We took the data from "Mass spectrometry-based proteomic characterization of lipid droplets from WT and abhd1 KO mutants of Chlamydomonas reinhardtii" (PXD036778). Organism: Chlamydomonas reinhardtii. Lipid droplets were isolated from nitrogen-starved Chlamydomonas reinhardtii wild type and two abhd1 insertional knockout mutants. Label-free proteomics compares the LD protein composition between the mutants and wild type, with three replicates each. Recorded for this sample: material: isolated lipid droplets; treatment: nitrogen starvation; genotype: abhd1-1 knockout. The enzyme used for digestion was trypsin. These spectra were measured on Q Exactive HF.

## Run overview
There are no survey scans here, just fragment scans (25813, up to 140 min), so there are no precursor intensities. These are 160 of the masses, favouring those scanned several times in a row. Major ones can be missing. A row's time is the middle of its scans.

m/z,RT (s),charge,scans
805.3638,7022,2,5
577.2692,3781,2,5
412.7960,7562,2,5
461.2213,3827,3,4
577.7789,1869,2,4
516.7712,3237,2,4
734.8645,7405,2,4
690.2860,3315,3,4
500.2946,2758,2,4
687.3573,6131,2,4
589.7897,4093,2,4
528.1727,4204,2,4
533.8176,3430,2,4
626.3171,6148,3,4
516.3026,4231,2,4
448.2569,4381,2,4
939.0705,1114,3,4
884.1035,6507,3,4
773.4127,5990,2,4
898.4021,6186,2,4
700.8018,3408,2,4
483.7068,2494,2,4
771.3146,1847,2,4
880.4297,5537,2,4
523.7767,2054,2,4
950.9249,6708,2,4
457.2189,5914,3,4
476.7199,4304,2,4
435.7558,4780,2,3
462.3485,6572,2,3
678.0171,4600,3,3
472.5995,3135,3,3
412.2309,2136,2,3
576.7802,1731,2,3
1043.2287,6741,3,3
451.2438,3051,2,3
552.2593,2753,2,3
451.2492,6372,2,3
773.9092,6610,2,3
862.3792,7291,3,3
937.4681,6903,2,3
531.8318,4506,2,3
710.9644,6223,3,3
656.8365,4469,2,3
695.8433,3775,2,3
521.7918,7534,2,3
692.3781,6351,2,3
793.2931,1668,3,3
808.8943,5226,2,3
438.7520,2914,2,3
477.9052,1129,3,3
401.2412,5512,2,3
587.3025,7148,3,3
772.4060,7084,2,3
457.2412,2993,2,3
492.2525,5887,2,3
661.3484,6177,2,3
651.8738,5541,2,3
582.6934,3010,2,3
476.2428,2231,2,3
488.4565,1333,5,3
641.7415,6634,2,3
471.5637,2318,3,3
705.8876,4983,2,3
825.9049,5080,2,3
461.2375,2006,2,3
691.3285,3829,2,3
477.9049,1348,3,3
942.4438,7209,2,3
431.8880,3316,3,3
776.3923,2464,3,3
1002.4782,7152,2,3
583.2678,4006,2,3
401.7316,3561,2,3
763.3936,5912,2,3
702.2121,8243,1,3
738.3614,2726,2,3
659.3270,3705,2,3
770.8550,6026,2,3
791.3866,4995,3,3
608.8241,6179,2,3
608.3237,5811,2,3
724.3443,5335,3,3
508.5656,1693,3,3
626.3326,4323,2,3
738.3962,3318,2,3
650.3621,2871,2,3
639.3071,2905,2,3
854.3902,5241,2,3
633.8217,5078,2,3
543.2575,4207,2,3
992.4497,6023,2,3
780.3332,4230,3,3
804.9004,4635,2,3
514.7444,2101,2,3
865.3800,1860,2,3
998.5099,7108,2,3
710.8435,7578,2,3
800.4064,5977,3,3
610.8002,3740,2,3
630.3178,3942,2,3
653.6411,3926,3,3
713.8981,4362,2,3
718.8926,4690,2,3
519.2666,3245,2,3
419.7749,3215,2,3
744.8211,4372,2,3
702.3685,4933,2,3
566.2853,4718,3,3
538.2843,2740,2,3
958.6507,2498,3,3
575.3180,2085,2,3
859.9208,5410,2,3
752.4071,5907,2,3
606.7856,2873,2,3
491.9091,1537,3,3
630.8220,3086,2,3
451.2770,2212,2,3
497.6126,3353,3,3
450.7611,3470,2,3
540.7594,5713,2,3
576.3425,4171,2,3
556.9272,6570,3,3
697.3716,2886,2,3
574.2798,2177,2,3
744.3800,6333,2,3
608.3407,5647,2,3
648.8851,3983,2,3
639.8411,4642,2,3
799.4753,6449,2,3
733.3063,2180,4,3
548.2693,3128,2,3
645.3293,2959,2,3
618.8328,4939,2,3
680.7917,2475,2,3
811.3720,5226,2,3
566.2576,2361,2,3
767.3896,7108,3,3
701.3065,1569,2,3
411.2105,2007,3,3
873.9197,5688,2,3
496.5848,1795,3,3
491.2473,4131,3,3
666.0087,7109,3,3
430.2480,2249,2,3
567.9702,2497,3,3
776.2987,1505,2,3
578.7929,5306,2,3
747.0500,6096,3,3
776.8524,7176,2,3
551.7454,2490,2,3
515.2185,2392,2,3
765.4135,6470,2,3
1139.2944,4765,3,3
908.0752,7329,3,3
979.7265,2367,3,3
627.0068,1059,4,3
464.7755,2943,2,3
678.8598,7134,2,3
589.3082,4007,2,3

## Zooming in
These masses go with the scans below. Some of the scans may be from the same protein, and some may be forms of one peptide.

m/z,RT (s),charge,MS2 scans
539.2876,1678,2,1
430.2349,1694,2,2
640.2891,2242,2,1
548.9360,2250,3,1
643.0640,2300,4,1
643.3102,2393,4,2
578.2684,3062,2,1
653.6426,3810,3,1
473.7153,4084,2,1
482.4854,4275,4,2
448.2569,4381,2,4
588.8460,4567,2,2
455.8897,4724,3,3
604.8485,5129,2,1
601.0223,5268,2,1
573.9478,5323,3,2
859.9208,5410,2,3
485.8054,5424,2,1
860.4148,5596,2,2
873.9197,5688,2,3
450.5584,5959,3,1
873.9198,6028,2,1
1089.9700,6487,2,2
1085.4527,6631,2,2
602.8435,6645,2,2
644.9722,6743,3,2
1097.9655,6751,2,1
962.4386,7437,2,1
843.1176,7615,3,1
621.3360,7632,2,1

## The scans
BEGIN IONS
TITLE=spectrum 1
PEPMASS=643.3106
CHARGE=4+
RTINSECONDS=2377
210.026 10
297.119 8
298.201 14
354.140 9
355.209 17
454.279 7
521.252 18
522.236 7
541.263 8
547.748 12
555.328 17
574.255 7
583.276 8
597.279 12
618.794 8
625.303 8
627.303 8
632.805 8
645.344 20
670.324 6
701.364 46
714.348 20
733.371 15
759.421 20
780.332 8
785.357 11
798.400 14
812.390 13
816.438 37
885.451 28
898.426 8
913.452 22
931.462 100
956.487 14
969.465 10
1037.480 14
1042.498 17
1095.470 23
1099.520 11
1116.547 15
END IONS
Explained peaks: 355.209 [y3], 454.279 [y4], 555.328 [y5], 759.421 [y7], 816.438 [y8], 931.462 [y9], 1116.547 [y11], 913.452 [y9-H2O], 1042.498 [y10-NH3], 1099.520 [y11-NH3], 297.119 [b3-NH3], 354.140 [b4-NH3], 521.252 [b6-H2O], 522.236 [b6-NH3], 780.332 [b9-H2O], 1095.470 [b12-NH3], 547.748 [b12-H2O^2+], 597.279 [b13-H2O^2+], 632.805 [b14-H2O^2+]
Call: QGQGPAGSDKADVAATGQN[Deamidated]GGFTVHAK
Estimated confidence: 0.90
Source protein: Phospholipid/glycerol acyltransferase domain-containing protein (CHLRE_17g707300v5, A0A2K3CPD5)

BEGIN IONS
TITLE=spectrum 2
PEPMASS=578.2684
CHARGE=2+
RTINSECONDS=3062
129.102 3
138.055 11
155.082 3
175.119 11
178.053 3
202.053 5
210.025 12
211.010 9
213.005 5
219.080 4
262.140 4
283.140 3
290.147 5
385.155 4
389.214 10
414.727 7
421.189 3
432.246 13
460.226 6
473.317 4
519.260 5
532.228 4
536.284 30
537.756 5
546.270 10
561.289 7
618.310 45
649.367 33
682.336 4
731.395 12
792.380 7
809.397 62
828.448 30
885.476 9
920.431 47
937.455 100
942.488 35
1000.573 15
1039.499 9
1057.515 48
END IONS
Explained peaks: 175.119 [y1], 290.147 [y2], 389.214 [y3], 536.284 [y4], 649.367 [y5], 809.397 [y6], 937.455 [y7], 219.080 [b2], 519.260 [y4-NH3], 920.431 [y7-NH3], 460.226 [y7-H2O^2+], 155.082 [b2-CH4SO], 283.140 [b3-CH4SO], 546.270 [precursor-CH4SO^2+], 421.189 [internal C[Carbamidomethyl]LF]
Call: AM[Oxidation]QC[Carbamidomethyl]LFVDR
Estimated confidence: 0.99
Source protein: Phospholipid/glycerol acyltransferase domain-containing protein (CHLRE_17g707300v5, A0A2K3CPD5)

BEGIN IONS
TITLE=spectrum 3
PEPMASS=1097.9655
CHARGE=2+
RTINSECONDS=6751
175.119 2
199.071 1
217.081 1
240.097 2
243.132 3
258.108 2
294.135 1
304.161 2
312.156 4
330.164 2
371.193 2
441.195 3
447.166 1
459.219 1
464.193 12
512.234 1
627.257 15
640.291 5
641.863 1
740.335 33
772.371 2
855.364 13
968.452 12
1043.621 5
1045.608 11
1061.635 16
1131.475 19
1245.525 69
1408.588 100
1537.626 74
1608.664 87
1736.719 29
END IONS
Explained peaks: 175.119 [y1], 304.161 [y2], 464.193 [y3], 627.257 [y4], 740.335 [y5], 855.364 [y6], 968.452 [y7], 1131.475 [y8], 1245.525 [y9], 1408.588 [y10], 1537.626 [y11], 1608.664 [y12], 1736.719 [y13], 217.081 [b2], 330.164 [b3], 447.166 [y3-NH3], 199.071 [b2-H2O], 312.156 [b3-H2O], 441.195 [b4-H2O], 640.291 [b6-H2O], 240.097 [internal EQ-H2O], 243.132 [internal LE], 258.108 [internal EQ], 371.193 [internal LEQ]
Call: ESLEQAEYNM[Dioxidation]LDLYC[Carbamidomethyl]ER
Estimated confidence: 0.90
Source protein: Uncharacterized protein (CHLRE_09g398700v5, A0A2K3DCZ6)

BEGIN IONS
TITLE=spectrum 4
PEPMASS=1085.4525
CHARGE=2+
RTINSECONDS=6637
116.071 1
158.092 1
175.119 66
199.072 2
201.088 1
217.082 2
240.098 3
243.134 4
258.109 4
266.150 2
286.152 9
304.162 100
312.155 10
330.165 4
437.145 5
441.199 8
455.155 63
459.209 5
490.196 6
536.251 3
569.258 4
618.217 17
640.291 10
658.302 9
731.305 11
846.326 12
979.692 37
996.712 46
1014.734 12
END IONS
Relative to scan 3, the neutral mass is about 25.03 Da lighter. Shared peaks include that scan's b2, b3, y1 and y2.
Explained peaks: 175.119 [y1], 304.162 [y2], 455.155 [y3], 618.217 [y4], 731.305 [y5], 846.326 [y6], 217.082 [b2], 330.165 [b3], 459.209 [b4], 658.302 [b6], 158.092 [y1-NH3], 286.152 [y2-H2O], 437.145 [y3-H2O], 199.072 [b2-H2O], 312.155 [b3-H2O], 441.199 [b4-H2O], 569.258 [b5-H2O], 640.291 [b6-H2O], 201.088 [internal AE], 240.098 [internal EQ-H2O], 243.134 [internal LE], 258.109 [internal EQ], 490.196 [internal NM[Oxidation]LD]
Call: ESLEQAEYNM[Oxidation]LDLYC[Trioxidation]ER
Estimated confidence: 0.90
Source protein: Uncharacterized protein (CHLRE_09g398700v5, A0A2K3DCZ6)

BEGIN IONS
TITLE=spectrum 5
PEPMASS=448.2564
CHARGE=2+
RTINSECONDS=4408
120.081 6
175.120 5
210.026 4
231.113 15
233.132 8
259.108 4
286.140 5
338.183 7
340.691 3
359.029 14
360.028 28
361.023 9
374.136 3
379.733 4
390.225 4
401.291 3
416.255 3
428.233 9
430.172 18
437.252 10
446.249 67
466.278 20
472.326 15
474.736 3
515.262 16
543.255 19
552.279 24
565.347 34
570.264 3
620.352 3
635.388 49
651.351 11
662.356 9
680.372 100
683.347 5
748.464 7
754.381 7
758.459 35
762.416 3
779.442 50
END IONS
Explained peaks: 175.120 [y1], 401.291 [y3], 472.326 [y4], 635.388 [y5], 233.132 [a2]
Call: M[Oxidation]IYALLR
Estimated confidence: 0.90
Source protein: Uncharacterized protein (CHLRE_09g398700v5, A0A2K3DCZ6)

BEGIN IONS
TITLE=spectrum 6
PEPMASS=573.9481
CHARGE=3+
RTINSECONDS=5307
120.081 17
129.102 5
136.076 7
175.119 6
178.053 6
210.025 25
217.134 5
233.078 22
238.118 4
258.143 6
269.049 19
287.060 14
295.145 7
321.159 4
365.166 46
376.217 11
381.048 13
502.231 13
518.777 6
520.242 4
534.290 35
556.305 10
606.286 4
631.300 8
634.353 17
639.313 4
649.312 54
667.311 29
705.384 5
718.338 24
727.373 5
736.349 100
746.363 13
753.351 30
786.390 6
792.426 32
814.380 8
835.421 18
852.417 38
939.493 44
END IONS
Explained peaks: 376.217 [y3], 534.290 [y5], 649.312 [y6], 736.349 [y7], 835.421 [y8], 520.242 [b5], 667.311 [b6], 814.380 [b7], 129.102 [y1-H2O], 258.143 [y2-NH3], 631.300 [y6-H2O], 718.338 [y7-H2O], 502.231 [b5-H2O], 639.313 [a6], 786.390 [a7], 295.145 [internal FF], 120.081 [imm F], 136.076 [imm Y]
Call: YPASTFFAVSN[Deamidated]SATQK
Estimated confidence: 0.99
Source protein: Uncharacterized protein (CHLRE_09g398700v5, A0A2K3DCZ6)

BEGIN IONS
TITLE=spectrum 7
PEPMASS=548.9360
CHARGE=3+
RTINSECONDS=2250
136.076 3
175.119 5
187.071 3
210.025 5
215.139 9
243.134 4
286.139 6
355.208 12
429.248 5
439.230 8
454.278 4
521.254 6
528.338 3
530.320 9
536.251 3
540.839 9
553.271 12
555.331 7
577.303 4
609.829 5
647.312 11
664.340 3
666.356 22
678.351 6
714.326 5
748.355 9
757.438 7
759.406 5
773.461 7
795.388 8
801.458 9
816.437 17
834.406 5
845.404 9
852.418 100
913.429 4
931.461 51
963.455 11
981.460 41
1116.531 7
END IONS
Relative to scan 1, this peptide measures about 925.43 Da lighter. Shared peaks include scan 1's y3, y4, y5, y7, y8, y9 and y11.
Explained peaks: 355.208 [y3], 454.278 [y4], 555.331 [y5], 759.406 [y7], 816.437 [y8], 931.461 [y9], 1116.531 [y11], 187.071 [b2], 286.139 [b3], 714.326 [b15^2+], 521.254 [y10-H2O^2+]
Call: ADVAATGQN[Deamidated]GGFTVHAK
Estimated confidence: 0.99
Source protein: Phospholipid/glycerol acyltransferase domain-containing protein (CHLRE_17g707300v5, A0A2K3CPD5)

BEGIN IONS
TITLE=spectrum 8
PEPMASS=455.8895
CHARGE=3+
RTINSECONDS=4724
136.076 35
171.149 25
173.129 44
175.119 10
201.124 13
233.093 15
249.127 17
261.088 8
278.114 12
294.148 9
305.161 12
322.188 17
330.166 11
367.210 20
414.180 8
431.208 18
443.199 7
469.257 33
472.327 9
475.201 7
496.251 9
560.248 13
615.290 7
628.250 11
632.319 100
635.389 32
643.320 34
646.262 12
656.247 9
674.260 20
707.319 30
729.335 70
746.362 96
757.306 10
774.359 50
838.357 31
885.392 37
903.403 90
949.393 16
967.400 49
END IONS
Explained peaks: 294.148 [y2], 431.208 [y3], 560.248 [y4], 707.319 [y5], 838.357 [y6], 967.400 [y7], 367.210 [y3-CH4SO], 414.180 [y3-NH3], 496.251 [y4-CH4SO], 643.320 [y5-CH4SO], 774.359 [y6-CH4SO], 903.403 [y7-CH4SO], 949.393 [y7-H2O], 475.201 [y7-H2O^2+], 171.149 [a2]
Call: VVSIEMFEHM[Oxidation]K
Estimated confidence: 0.99
Source protein: Uncharacterized protein (CHLRE_09g398700v5, A0A2K3DCZ6)

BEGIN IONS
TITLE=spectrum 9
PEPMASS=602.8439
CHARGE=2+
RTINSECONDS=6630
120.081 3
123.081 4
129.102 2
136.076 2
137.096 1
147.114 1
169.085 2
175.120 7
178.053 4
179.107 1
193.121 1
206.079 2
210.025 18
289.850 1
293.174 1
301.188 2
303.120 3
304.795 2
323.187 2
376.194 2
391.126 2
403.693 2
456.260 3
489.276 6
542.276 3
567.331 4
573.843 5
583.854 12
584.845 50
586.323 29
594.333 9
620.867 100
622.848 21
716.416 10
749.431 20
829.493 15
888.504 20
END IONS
Explained peaks: 175.120 [y1], 376.194 [y3], 489.276 [y4], 749.431 [y6], 456.260 [b4], 716.416 [b6], 829.493 [b7], 293.174 [y5-NH3^2+], 888.504 [y7-NH3], 594.333 [precursor-NH3^2+], 120.081 [imm F]
Call: [Formyl]-TGIRFLLSNR
Estimated confidence: 0.35
Source protein: Uncharacterized protein (CHLRE_09g398700v5, A0A2K3DCZ6), if the peptide is right

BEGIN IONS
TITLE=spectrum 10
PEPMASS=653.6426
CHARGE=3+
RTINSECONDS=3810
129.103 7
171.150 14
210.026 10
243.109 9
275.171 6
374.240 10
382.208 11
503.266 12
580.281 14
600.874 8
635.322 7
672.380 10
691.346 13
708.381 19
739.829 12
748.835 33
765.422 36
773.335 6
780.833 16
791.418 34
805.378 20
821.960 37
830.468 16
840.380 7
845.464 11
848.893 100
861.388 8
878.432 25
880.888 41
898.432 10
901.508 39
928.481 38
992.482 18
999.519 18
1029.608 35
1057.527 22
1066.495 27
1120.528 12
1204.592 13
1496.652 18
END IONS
Explained peaks: 580.281 [y4], 708.381 [y5], 992.482 [y7], 780.833 [y11^2+], 880.888 [y13^2+], 691.346 [b6], 791.418 [y6-CH4SO], 928.481 [y7-CH4SO], 1057.527 [y8-CH4SO], 1204.592 [y9-CH4SO], 748.835 [y11-CH4SO^2+], 848.893 [y13-CH4SO^2+], 171.150 [a2]
Call: VVSIEM[Dioxidation]FEHM[Oxidation]KNYQR
Estimated confidence: 0.40
Source protein: Uncharacterized protein (CHLRE_09g398700v5, A0A2K3DCZ6), if the peptide is right

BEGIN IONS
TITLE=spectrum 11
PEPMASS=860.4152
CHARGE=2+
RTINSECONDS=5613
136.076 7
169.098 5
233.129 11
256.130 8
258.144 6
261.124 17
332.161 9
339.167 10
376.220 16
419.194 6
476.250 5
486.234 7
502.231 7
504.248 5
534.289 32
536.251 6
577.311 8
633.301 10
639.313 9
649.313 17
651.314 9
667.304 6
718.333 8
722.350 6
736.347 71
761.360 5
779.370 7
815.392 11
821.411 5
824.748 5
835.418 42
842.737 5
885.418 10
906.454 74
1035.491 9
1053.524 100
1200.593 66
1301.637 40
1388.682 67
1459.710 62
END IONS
Same neutral mass as scan 6, in a different charge state, but 5 min later. The peaks in common include scan 6's b6, y3, y5, y6, y7 and y8.
Explained peaks: 376.220 [y3], 534.289 [y5], 649.313 [y6], 736.347 [y7], 835.418 [y8], 906.454 [y9], 1053.524 [y10], 1200.593 [y11], 1301.637 [y12], 1388.682 [y13], 1459.710 [y14], 261.124 [b2], 332.161 [b3], 419.194 [b4], 667.304 [b6], 885.418 [b8], 258.144 [y2-NH3], 718.333 [y7-H2O], 502.231 [b5-H2O], 233.129 [a2], 639.313 [a6], 169.098 [internal PA], 256.130 [internal PAS], 504.248 [internal PASTF], 651.314 [internal PASTFF], 136.076 [imm Y]
Call: YPASTFFAVSN[Deamidated]SATQK
Estimated confidence: 0.99
Source protein: Uncharacterized protein (CHLRE_09g398700v5, A0A2K3DCZ6)

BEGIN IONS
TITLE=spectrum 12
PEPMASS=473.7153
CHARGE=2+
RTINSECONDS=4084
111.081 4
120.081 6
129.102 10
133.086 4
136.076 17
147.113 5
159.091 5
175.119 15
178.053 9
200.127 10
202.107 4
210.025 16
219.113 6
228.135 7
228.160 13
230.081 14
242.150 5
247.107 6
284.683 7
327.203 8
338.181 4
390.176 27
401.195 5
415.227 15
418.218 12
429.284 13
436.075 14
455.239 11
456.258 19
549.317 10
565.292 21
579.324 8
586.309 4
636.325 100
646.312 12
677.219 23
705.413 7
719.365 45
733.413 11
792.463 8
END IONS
Explained peaks: 175.119 [y1], 418.218 [y3], 565.292 [y4], 636.325 [y5], 401.195 [y3-NH3], 719.365 [y6-CH4SO], 247.107 [b2-CH4SO], 120.081 [imm F], 136.076 [imm Y], 159.091 [imm W]
Call: YM[Oxidation]AFWGR
Estimated confidence: 0.99
Source protein: Phospholipid/glycerol acyltransferase domain-containing protein (CHLRE_17g707300v5, A0A2K3CPD5)

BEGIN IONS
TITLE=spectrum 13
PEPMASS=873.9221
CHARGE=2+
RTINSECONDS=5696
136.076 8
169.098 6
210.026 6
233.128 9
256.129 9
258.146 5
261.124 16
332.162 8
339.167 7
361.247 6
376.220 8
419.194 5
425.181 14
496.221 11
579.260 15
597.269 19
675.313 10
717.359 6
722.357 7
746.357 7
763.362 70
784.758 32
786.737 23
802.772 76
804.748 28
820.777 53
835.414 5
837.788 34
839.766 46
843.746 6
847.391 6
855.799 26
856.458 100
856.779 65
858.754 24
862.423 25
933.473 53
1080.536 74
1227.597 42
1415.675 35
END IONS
Explained peaks: 376.220 [y3], 763.362 [y7], 862.423 [y8], 933.473 [y9], 1080.536 [y10], 1227.597 [y11], 1415.675 [y13], 261.124 [b2], 332.162 [b3], 419.194 [b4], 258.146 [y2-NH3], 233.128 [a2], 256.129 [internal PAS], 136.076 [imm Y]
Call: YPASTFFAVSNS[Formyl]ATQK
Estimated confidence: 0.45
Competing matches: YPASTFFAVS[Formyl]NSATQK (confidence 0.40)
Source protein: Uncharacterized protein (CHLRE_09g398700v5, A0A2K3DCZ6)

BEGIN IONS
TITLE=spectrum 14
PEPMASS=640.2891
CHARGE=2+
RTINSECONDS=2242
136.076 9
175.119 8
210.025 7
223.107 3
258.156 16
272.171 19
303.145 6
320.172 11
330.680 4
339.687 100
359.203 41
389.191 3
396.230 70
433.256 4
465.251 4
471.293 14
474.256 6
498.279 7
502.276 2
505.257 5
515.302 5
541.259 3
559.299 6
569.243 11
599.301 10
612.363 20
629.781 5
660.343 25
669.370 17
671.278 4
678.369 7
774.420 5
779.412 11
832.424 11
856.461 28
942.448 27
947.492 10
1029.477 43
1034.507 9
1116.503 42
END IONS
Explained peaks: 175.119 [y1], 272.171 [y2], 359.203 [y3], 515.302 [y4], 678.369 [y5], 339.687 [y5^2+], 396.230 [y6^2+], 942.448 [y7], 1029.477 [y8], 1116.503 [y9], 498.279 [y4-NH3], 330.680 [y5-H2O^2+], 774.420 [y6-NH3], 223.107 [a2], 320.172 [internal YR], 433.256 [internal LYR], 136.076 [imm Y]
Call: YSSC[Trioxidation]LYRSPR
Estimated confidence: 0.90
Source protein: Uncharacterized protein (CHLRE_09g398700v5, A0A2K3DCZ6)

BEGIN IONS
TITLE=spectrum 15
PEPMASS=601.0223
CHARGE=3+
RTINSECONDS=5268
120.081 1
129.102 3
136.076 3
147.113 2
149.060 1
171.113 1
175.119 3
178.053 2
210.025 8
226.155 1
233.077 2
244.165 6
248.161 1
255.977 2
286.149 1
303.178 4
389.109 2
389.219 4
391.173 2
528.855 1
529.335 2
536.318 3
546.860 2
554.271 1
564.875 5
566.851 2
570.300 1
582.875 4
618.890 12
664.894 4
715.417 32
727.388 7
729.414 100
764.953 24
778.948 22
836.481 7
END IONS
Explained peaks: 147.113 [y1], 244.165 [y2], 764.953 [y13^2+], 664.894 [b12^2+], 729.414 [b13^2+], 778.948 [b14^2+], 129.102 [y1-H2O], 226.155 [y2-H2O], 171.113 [internal GI], 120.081 [imm F]
Call: TGIRFLLSNRVAEVPK picked at isotope +1
Estimated confidence: 0.90
Source protein: Uncharacterized protein (CHLRE_09g398700v5, A0A2K3DCZ6)

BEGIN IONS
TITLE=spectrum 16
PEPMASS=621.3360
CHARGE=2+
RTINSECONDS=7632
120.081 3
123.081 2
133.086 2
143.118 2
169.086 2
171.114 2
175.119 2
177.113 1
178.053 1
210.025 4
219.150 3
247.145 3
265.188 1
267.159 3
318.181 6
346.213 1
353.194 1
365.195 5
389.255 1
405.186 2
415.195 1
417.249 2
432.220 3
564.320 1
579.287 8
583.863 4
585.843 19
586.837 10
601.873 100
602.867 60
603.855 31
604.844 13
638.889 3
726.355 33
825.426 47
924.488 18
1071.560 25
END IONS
Explained peaks: 175.119 [y1], 432.220 [y4], 579.287 [y5], 726.355 [y6], 825.426 [y7], 924.488 [y8], 1071.560 [y9], 171.114 [b2], 318.181 [b3], 417.249 [b4], 415.195 [y4-NH3], 143.118 [a2], 389.255 [a4], 346.213 [internal VFV], 120.081 [imm F]
Call: AVFVVFFAGER
Estimated confidence: 0.99
Source protein: V-type proton ATPase subunit a (CHLRE_04g220350v5, A0A2K3DU84)

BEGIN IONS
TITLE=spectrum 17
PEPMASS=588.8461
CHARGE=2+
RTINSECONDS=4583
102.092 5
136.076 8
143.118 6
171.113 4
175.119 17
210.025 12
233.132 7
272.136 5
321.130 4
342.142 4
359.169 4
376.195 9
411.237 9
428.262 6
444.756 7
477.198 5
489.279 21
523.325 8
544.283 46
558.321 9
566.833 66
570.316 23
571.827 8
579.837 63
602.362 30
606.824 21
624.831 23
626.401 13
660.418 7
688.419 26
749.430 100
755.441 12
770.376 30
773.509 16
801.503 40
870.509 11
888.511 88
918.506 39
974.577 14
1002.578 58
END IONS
Explained peaks: 175.119 [y1], 376.195 [y3], 489.279 [y4], 602.362 [y5], 749.430 [y6], 428.262 [b4], 688.419 [b6], 801.503 [b7], 1002.578 [b9], 272.136 [y2-NH3], 359.169 [y3-NH3], 888.511 [y7-NH3], 444.756 [y7-NH3^2+], 411.237 [b4-NH3], 660.418 [a6], 773.509 [a7], 974.577 [a9], 579.837 [precursor-H2O^2+], 143.118 [internal GI-CO], 171.113 [internal GI]
Call: TGIRFLLSNR
Estimated confidence: 0.99
Source protein: Uncharacterized protein (CHLRE_09g398700v5, A0A2K3DCZ6)

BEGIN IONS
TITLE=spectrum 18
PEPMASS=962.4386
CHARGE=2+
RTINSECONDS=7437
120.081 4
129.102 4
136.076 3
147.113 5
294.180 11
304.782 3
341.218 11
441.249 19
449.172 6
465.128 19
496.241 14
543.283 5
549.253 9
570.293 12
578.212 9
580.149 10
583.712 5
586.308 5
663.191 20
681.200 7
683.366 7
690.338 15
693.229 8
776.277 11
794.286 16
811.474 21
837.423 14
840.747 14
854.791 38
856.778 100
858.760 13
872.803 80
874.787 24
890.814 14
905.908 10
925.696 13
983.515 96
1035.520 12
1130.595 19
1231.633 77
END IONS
Explained peaks: 147.113 [y1], 294.180 [y2], 441.249 [y3], 570.293 [y4], 683.366 [y5], 811.474 [y6], 983.515 [y8], 1130.595 [y9], 1231.633 [y10], 905.908 [y15^2+], 449.172 [b4], 578.212 [b5], 693.229 [b6], 794.286 [b7], 129.102 [y1-H2O], 776.277 [b7-H2O], 465.128 [internal PSC[Trioxidation]E], 681.200 [internal PSC[Trioxidation]EDT], 120.081 [imm F]
Call: IPSC[Trioxidation]EDTFGDKLEFFK
Estimated confidence: 0.85
Source protein: Phospholipid/glycerol acyltransferase domain-containing protein (CHLRE_17g707300v5, A0A2K3CPD5)

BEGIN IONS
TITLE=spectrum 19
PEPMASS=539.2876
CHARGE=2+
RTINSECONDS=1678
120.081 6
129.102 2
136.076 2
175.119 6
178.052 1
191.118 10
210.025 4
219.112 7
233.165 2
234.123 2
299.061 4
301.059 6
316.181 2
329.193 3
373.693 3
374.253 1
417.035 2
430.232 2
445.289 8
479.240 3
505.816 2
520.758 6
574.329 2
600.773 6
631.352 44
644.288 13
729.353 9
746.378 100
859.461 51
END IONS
Explained peaks: 175.119 [y1], 374.253 [y3], 445.289 [y4], 574.329 [y5], 631.352 [y6], 316.181 [y6^2+], 746.378 [y7], 373.693 [y7^2+], 859.461 [y8], 430.232 [y8^2+], 219.112 [b2], 729.353 [y7-NH3], 191.118 [a2], 120.081 [imm F]
Call: AFIDGEAAKR
Estimated confidence: 0.99
Source protein: Uncharacterized protein (CHLRE_09g398700v5, A0A2K3DCZ6)

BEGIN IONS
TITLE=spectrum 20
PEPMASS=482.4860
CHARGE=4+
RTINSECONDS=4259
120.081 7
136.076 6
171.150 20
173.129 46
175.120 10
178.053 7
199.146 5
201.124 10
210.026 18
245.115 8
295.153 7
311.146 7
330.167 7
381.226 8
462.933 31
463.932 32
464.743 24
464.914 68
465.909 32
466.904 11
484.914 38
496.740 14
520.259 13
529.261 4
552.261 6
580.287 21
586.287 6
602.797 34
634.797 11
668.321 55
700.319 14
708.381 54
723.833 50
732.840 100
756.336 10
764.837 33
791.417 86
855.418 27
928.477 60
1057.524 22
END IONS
Explained peaks: 175.120 [y1], 580.287 [y4], 708.381 [y5], 855.418 [y6], 496.740 [y7^2+], 634.797 [y9^2+], 700.319 [y10^2+], 764.837 [y11^2+], 199.146 [b2], 791.417 [y6-CH4SO], 928.477 [y7-CH4SO], 464.743 [y7-CH4SO^2+], 1057.524 [y8-CH4SO], 552.261 [y8-H2O^2+], 602.797 [y9-CH4SO^2+], 668.321 [y10-CH4SO^2+], 732.840 [y11-CH4SO^2+], 171.150 [a2], 330.167 [internal SIE], 120.081 [imm F], 136.076 [imm Y]
Call: VVSIEMFEHM[Oxidation]KNYQR
Estimated confidence: 0.99
Source protein: Uncharacterized protein (CHLRE_09g398700v5, A0A2K3DCZ6)

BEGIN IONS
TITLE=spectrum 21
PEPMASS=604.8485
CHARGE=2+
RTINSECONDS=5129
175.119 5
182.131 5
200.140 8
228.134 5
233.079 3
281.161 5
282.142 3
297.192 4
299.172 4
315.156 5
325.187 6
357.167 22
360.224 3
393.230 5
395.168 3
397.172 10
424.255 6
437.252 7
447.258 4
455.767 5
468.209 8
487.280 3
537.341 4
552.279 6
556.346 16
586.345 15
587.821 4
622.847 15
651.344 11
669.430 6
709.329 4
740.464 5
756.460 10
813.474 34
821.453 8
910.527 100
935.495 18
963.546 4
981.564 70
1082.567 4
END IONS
Explained peaks: none made
Call: no peptide assigned
Part of the spectrum fits: QFNGLVDVYR (2+, m/z 605.81): 175.119 [y1], 437.252 [y3], 552.279 [y4], 651.344 [y5], 821.453 [y7], 935.495 [y8], 1082.567 [y9]

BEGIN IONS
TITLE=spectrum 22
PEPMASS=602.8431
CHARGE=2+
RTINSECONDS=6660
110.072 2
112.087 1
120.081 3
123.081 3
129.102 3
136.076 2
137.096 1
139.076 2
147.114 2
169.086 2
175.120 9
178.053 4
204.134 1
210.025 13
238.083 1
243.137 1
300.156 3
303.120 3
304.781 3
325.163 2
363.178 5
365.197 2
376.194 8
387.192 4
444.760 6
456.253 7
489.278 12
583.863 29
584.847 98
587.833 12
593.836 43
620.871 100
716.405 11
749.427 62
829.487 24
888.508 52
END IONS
Compared with scan 17, the neutral mass is about 27.99 Da heavier. Shared peaks include that scan's y1, y3, y4 and y6. Moved by the same mass: scan 17's b4 to 456.253, b6 to 716.405, b7 to 829.487.
Explained peaks: 175.120 [y1], 376.194 [y3], 489.278 [y4], 749.427 [y6], 300.156 [b3], 456.253 [b4], 716.405 [b6], 829.487 [b7], 888.508 [y7-NH3], 444.760 [y7-NH3^2+], 593.836 [precursor-H2O^2+], 112.087 [imm R-NH3], 120.081 [imm F]
Call: [Formyl]-TGIRFLLSNR
Estimated confidence: 0.85
Source protein: Uncharacterized protein (CHLRE_09g398700v5, A0A2K3DCZ6)

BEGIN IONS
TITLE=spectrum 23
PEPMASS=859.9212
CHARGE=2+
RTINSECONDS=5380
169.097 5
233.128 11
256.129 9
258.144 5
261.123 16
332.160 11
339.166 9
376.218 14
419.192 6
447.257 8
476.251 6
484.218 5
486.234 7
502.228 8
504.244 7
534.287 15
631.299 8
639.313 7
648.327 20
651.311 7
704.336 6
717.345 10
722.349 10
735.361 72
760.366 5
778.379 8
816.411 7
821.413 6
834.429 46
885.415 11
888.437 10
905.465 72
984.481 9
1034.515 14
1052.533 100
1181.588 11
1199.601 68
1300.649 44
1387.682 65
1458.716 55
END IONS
Against scan 11, the neutral mass is about 0.99 Da lighter. Recurring here: that scan's b2, b3, b4, b8, y3 and y5. Moved by the same mass: scan 11's y6 to 648.327, y7 to 735.361, y8 to 834.429, y9 to 905.465, y10 to 1052.533.
Explained peaks: 376.218 [y3], 447.257 [y4], 534.287 [y5], 648.327 [y6], 735.361 [y7], 834.429 [y8], 905.465 [y9], 1052.533 [y10], 1199.601 [y11], 1300.649 [y12], 1387.682 [y13], 1458.716 [y14], 261.123 [b2], 332.160 [b3], 419.192 [b4], 885.415 [b8], 984.481 [b9], 258.144 [y2-NH3], 631.299 [y6-NH3], 717.345 [y7-H2O], 816.411 [y8-H2O], 888.437 [y9-NH3], 1034.515 [y10-H2O], 1181.588 [y11-H2O], 502.228 [b5-H2O], 233.128 [a2], 169.097 [internal PA], 256.129 [internal PAS], 504.244 [internal PASTF], 651.311 [internal PASTFF]
Call: YPASTFFAVSNSATQK
Estimated confidence: 0.99
Source protein: Uncharacterized protein (CHLRE_09g398700v5, A0A2K3DCZ6)

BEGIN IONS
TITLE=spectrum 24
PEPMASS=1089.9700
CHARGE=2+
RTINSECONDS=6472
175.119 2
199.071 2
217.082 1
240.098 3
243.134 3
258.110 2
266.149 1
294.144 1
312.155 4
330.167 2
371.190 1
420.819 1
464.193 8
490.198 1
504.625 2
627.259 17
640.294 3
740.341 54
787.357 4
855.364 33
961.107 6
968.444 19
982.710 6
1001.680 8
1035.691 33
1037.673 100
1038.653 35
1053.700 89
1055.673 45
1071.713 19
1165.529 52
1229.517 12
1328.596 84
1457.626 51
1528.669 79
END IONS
Relative to scan 4, the neutral mass is about 9.03 Da heavier. Shared peaks include that scan's b2, b3 and y1. Moved by the same mass: scan 4's y3 to 464.193, y4 to 627.259, y5 to 740.341, y6 to 855.364.
Explained peaks: 175.119 [y1], 464.193 [y3], 627.259 [y4], 740.341 [y5], 855.364 [y6], 968.444 [y7], 1229.517 [y9], 217.082 [b2], 330.167 [b3], 787.357 [b7], 1165.529 [y9-CH4SO], 1328.596 [y10-CH4SO], 1528.669 [y12-CH4SO], 199.071 [b2-H2O], 312.155 [b3-H2O], 640.294 [b6-H2O], 490.198 [internal NM[Oxidation]LD]
Call: ESLEQAEYNM[Oxidation]LDLYC[Carbamidomethyl]ER
Estimated confidence: 0.99
Source protein: Uncharacterized protein (CHLRE_09g398700v5, A0A2K3DCZ6)

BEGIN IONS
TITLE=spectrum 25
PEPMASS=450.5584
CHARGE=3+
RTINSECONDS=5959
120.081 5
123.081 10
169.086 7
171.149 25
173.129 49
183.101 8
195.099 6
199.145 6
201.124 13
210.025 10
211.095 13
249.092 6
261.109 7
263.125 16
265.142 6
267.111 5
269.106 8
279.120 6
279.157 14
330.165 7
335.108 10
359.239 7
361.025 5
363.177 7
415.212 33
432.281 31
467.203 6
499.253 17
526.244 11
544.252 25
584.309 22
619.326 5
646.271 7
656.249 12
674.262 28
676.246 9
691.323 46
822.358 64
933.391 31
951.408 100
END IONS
Against scan 8, the neutral mass is about 15.99 Da lighter. Moved by the same mass: that scan's y3 to 415.212, y4 to 544.252, y5 to 691.323, y6 to 822.358, y7 to 951.408.
Explained peaks: 415.212 [y3], 544.252 [y4], 691.323 [y5], 822.358 [y6], 951.408 [y7], 199.145 [b2], 526.244 [y4-H2O], 933.391 [y7-H2O], 467.203 [y7-H2O^2+], 171.149 [a2], 173.129 [internal SI-CO], 201.124 [internal SI], 267.111 [internal EH], 269.106 [internal HM], 330.165 [internal SIE], 120.081 [imm F]
Call: VVSIEMFEHMK
Estimated confidence: 0.99
Source protein: Uncharacterized protein (CHLRE_09g398700v5, A0A2K3DCZ6)

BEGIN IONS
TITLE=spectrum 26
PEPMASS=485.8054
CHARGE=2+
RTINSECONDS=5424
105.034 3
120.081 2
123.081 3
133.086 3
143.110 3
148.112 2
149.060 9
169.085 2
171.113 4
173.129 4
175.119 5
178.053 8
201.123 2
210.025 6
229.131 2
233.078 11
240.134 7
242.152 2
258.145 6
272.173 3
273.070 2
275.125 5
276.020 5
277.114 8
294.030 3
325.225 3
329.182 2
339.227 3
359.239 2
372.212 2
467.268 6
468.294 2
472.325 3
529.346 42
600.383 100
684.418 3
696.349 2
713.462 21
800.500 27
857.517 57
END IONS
Explained peaks: 175.119 [y1], 359.239 [y3], 472.325 [y4], 529.346 [y5], 600.383 [y6], 713.462 [y7], 800.500 [y8], 857.517 [y9], 171.113 [b2], 258.145 [b3], 229.131 [y2-NH3], 240.134 [b3-H2O], 173.129 [internal SI-CO], 201.123 [internal SI], 242.152 [internal IAG], 329.182 [internal GSIA]
Call: LGSIAGLIAR
Estimated confidence: 0.99
Source protein: V-type proton ATPase subunit a (CHLRE_04g220350v5, A0A2K3DU84)

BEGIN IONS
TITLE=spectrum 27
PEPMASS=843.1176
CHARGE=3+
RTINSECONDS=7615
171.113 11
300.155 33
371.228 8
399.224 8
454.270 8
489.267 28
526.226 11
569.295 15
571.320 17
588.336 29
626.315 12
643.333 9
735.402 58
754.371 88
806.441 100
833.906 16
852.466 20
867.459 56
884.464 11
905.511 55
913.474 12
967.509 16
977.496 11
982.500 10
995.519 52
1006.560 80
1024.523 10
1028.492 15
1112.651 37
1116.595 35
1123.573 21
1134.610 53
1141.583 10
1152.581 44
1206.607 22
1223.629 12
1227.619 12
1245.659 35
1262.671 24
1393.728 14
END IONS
Explained peaks: 489.267 [y4], 588.336 [y5], 735.402 [y6], 806.441 [y7], 905.511 [y8], 1006.560 [y9], 1134.610 [y10], 1262.671 [y11], 171.113 [b2], 300.155 [b3], 399.224 [b4], 967.509 [b9], 1024.523 [b10], 1152.581 [b11], 1393.728 [b13], 1116.595 [y10-H2O], 1245.659 [y11-NH3], 371.228 [a4], 569.295 [internal PKDLN[Deamidated]], 626.315 [internal PKDLN[Deamidated]G]
Call: VAEVPKDLN[Deamidated]GQLQQTVAFVNDLK
Estimated confidence: 0.95
Source protein: Uncharacterized protein (CHLRE_09g398700v5, A0A2K3DCZ6)

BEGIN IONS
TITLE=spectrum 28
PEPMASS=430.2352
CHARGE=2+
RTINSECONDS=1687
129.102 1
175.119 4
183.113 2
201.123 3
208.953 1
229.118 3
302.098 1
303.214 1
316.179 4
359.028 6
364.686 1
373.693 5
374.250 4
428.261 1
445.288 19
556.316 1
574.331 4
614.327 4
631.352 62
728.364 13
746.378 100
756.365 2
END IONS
Relative to scan 19, this peptide measures about 218.10 Da lighter. Recurring here: scan 19's y1, y3, y4, y5, y6, y6^2+, y7 and y7^2+.
Explained peaks: 175.119 [y1], 303.214 [y2], 374.250 [y3], 445.288 [y4], 574.331 [y5], 631.352 [y6], 316.179 [y6^2+], 746.378 [y7], 373.693 [y7^2+], 229.118 [b2], 428.261 [y4-NH3], 556.316 [y5-H2O], 614.327 [y6-NH3], 728.364 [y7-H2O], 364.686 [y7-H2O^2+], 201.123 [a2], 302.098 [internal DGE]
Call: IDGEAAKR
Estimated confidence: 0.99
Source protein: Uncharacterized protein (CHLRE_09g398700v5, A0A2K3DCZ6)

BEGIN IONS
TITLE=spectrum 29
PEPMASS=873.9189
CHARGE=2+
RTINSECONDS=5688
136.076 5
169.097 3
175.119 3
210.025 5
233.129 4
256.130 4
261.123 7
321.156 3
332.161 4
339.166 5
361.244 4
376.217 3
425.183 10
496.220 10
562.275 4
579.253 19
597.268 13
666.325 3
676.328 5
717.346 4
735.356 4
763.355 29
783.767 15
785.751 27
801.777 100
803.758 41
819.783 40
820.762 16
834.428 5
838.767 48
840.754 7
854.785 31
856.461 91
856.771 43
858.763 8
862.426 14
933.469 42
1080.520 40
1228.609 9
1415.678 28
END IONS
Relative to scan 23, the neutral mass is about 28.00 Da heavier. Shared peaks include scan 23's b2, b3 and y3. Moved by the same mass: that scan's y5 to 562.275, y6 to 676.328, y7 to 763.355, y8 to 862.426, y9 to 933.469.
Explained peaks: 376.217 [y3], 562.275 [y5], 676.328 [y6], 763.355 [y7], 862.426 [y8], 933.469 [y9], 1080.520 [y10], 1415.678 [y13], 261.123 [b2], 332.161 [b3], 735.356 [y14-NH3^2+], 233.129 [a2], 256.130 [internal PAS], 136.076 [imm Y]
Call: YPASTFFAVSNS[Formyl]ATQK
Estimated confidence: 0.80
Source protein: Uncharacterized protein (CHLRE_09g398700v5, A0A2K3DCZ6), if the peptide is right

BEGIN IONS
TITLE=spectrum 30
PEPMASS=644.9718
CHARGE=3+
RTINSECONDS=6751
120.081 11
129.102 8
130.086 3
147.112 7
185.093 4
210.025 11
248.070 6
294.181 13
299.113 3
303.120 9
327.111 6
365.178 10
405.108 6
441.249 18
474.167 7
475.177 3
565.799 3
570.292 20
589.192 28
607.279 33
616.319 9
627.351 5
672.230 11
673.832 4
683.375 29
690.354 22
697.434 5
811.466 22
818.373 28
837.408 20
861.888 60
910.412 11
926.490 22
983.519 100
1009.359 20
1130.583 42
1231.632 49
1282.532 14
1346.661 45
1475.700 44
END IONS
Compared with scan 18, this peptide measures about 9.03 Da heavier. Shared peaks include scan 18's y2, y3, y4, y5, y6, y8, y9 and y10. Shifted by that mass, divided by the ion's charge: scan 18's y15^2+ to 910.412.
Explained peaks: 147.112 [y1], 294.181 [y2], 441.249 [y3], 570.292 [y4], 683.375 [y5], 811.466 [y6], 926.490 [y7], 983.519 [y8], 1130.583 [y9], 565.799 [y9^2+], 1231.632 [y10], 616.319 [y10^2+], 1346.661 [y11], 673.832 [y11^2+], 1475.700 [y12], 818.373 [y13^2+], 861.888 [y14^2+], 910.412 [y15^2+], 607.279 [y15^3+], 129.102 [y1-H2O], 130.086 [y1-NH3], 185.093 [internal PS], 248.070 [internal SC[Carbamidomethyl]], 405.108 [internal C[Carbamidomethyl]ED], 474.167 [internal PSC[Carbamidomethyl]E], 589.192 [internal PSC[Carbamidomethyl]ED], 120.081 [imm F]
Call: IPSC[Carbamidomethyl]EDTFGDKLEFFK
Estimated confidence: 0.99
Source protein: Phospholipid/glycerol acyltransferase domain-containing protein (CHLRE_17g707300v5, A0A2K3CPD5)

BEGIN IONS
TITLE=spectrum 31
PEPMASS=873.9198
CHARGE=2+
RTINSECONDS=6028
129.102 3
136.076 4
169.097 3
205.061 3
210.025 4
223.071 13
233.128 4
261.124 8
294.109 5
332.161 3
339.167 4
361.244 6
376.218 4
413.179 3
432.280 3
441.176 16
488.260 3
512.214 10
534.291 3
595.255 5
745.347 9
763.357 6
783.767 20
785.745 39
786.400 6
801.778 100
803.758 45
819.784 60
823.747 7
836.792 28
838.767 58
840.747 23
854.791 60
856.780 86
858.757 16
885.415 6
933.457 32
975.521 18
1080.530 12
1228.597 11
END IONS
Explained peaks: 763.357 [y7], 933.457 [y9], 1080.530 [y10], 261.124 [b2], 332.161 [b3], 885.415 [b8], 745.347 [y7-H2O], 233.128 [a2], 136.076 [imm Y]
Call: YPASTFFAVSNSATQK[Formyl]
Estimated confidence: 0.20
Competing matches: YPASTFFAVS[Formyl]NSATQK (confidence 0.20)
Source protein: Uncharacterized protein (CHLRE_09g398700v5, A0A2K3DCZ6), if the peptide is right

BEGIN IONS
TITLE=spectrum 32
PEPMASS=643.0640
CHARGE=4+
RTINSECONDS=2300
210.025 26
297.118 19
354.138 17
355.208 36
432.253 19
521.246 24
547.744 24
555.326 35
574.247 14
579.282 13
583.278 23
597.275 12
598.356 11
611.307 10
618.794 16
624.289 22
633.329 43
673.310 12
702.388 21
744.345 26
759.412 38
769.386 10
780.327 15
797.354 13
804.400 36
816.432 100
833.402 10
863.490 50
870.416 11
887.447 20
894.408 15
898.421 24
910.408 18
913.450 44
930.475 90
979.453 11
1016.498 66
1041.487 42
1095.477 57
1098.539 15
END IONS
Compared with scan 1, the neutral mass is about 0.99 Da lighter. Recurring here: scan 1's y3, y5, y7 and y8. Shifted by that mass: that scan's y9 to 930.475.
Explained peaks: 355.208 [y3], 555.326 [y5], 702.388 [y6], 759.412 [y7], 816.432 [y8], 930.475 [y9], 913.450 [y9-NH3], 297.118 [b3-NH3], 354.138 [b4-NH3], 521.246 [b6-H2O], 780.327 [b9-H2O], 979.453 [b11-H2O], 547.744 [b12-H2O^2+], 597.275 [b13-H2O^2+]
Call: QGQGPAGSDKADVAATGQNGGFTVHAK
Estimated confidence: 0.60
Source protein: Phospholipid/glycerol acyltransferase domain-containing protein (CHLRE_17g707300v5, A0A2K3CPD5), if the peptide is right

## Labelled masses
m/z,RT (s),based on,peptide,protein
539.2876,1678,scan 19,AFIDGEAAKR,Uncharacterized protein (A0A2K3DCZ6)
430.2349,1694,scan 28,IDGEAAKR,Uncharacterized protein (A0A2K3DCZ6)
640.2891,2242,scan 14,YSSC[Trioxidation]LYRSPR,Uncharacterized protein (A0A2K3DCZ6)
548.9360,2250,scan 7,ADVAATGQN[Deamidated]GGFTVHAK,Phospholipid/glycerol acyltransferase domain-containing protein (A0A2K3CPD5)
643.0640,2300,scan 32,QGQGPAGSDKADVAATGQNGGFTVHAK (uncertain),"Phospholipid/glycerol acyltransferase domain-containing protein (A0A2K3CPD5), if the peptide is right"
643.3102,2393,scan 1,QGQGPAGSDKADVAATGQN[Deamidated]GGFTVHAK,Phospholipid/glycerol acyltransferase domain-containing protein (A0A2K3CPD5)
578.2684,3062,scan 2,AM[Oxidation]QC[Carbamidomethyl]LFVDR,Phospholipid/glycerol acyltransferase domain-containing protein (A0A2K3CPD5)
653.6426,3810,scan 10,VVSIEM[Dioxidation]FEHM[Oxidation]KNYQR (only a guess),"Uncharacterized protein (A0A2K3DCZ6), if the peptide is right"
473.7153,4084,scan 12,YM[Oxidation]AFWGR,Phospholipid/glycerol acyltransferase domain-containing protein (A0A2K3CPD5)
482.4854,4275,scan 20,VVSIEMFEHM[Oxidation]KNYQR,Uncharacterized protein (A0A2K3DCZ6)
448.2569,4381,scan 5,M[Oxidation]IYALLR,Uncharacterized protein (A0A2K3DCZ6)
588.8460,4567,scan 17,TGIRFLLSNR,Uncharacterized protein (A0A2K3DCZ6)
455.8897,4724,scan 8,VVSIEMFEHM[Oxidation]K,Uncharacterized protein (A0A2K3DCZ6)
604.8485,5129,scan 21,no label,-
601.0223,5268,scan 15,TGIRFLLSNRVAEVPK picked at isotope +1,Uncharacterized protein (A0A2K3DCZ6)
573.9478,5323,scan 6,YPASTFFAVSN[Deamidated]SATQK,Uncharacterized protein (A0A2K3DCZ6)
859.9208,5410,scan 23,YPASTFFAVSNSATQK,Uncharacterized protein (A0A2K3DCZ6)
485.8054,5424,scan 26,LGSIAGLIAR,V-type proton ATPase subunit a (A0A2K3DU84)
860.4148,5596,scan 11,YPASTFFAVSN[Deamidated]SATQK,Uncharacterized protein (A0A2K3DCZ6)
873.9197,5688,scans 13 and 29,YPASTFFAVSNS[Formyl]ATQK (uncertain),"Uncharacterized protein (A0A2K3DCZ6), if the peptide is right"
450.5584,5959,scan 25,VVSIEMFEHMK,Uncharacterized protein (A0A2K3DCZ6)
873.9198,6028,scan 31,YPASTFFAVSNSATQK[Formyl] (only a guess),"Uncharacterized protein (A0A2K3DCZ6), if the peptide is right"
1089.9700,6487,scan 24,ESLEQAEYNM[Oxidation]LDLYC[Carbamidomethyl]ER,Uncharacterized protein (A0A2K3DCZ6)
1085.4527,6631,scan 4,ESLEQAEYNM[Oxidation]LDLYC[Trioxidation]ER,Uncharacterized protein (A0A2K3DCZ6)
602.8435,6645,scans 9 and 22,[Formyl]-TGIRFLLSNR,Uncharacterized protein (A0A2K3DCZ6)
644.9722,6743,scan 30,IPSC[Carbamidomethyl]EDTFGDKLEFFK,Phospholipid/glycerol acyltransferase domain-containing protein (A0A2K3CPD5)
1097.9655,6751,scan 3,ESLEQAEYNM[Dioxidation]LDLYC[Carbamidomethyl]ER,Uncharacterized protein (A0A2K3DCZ6)
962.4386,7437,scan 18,IPSC[Trioxidation]EDTFGDKLEFFK,Phospholipid/glycerol acyltransferase domain-containing protein (A0A2K3CPD5)
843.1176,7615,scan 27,VAEVPKDLN[Deamidated]GQLQQTVAFVNDLK,Uncharacterized protein (A0A2K3DCZ6)
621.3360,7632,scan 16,AVFVVFFAGER,V-type proton ATPase subunit a (A0A2K3DU84)

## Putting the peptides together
- Scans 1, 2, 7, 12, 18 and 30: 5 peptides of Phospholipid/glycerol acyltransferase domain-containing protein (CHLRE_17g707300v5, A0A2K3CPD5). These scans cover residues 83-89, 170-178, 326-341 and 358-384 of its 386 residues. Scan 32 may belong here too.
- Scans 3, 4, 5, 6, 8, 11, 13, 14, 15, 17, 19, 20, 22, 23, 24, 25, 27 and 28: 11 peptides of Uncharacterized protein (CHLRE_09g398700v5, A0A2K3DCZ6). These scans cover residues 1-7, 42-74, 107-133, 160-185 and 212-226 of its 370 residues. Scans 9, 10, 29 and 31 may belong here too.
- Scans 16 and 26: 2 peptides of V-type proton ATPase subunit a (CHLRE_04g220350v5, A0A2K3DU84). These scans cover residues 213-222 and 262-272 of its 881 residues.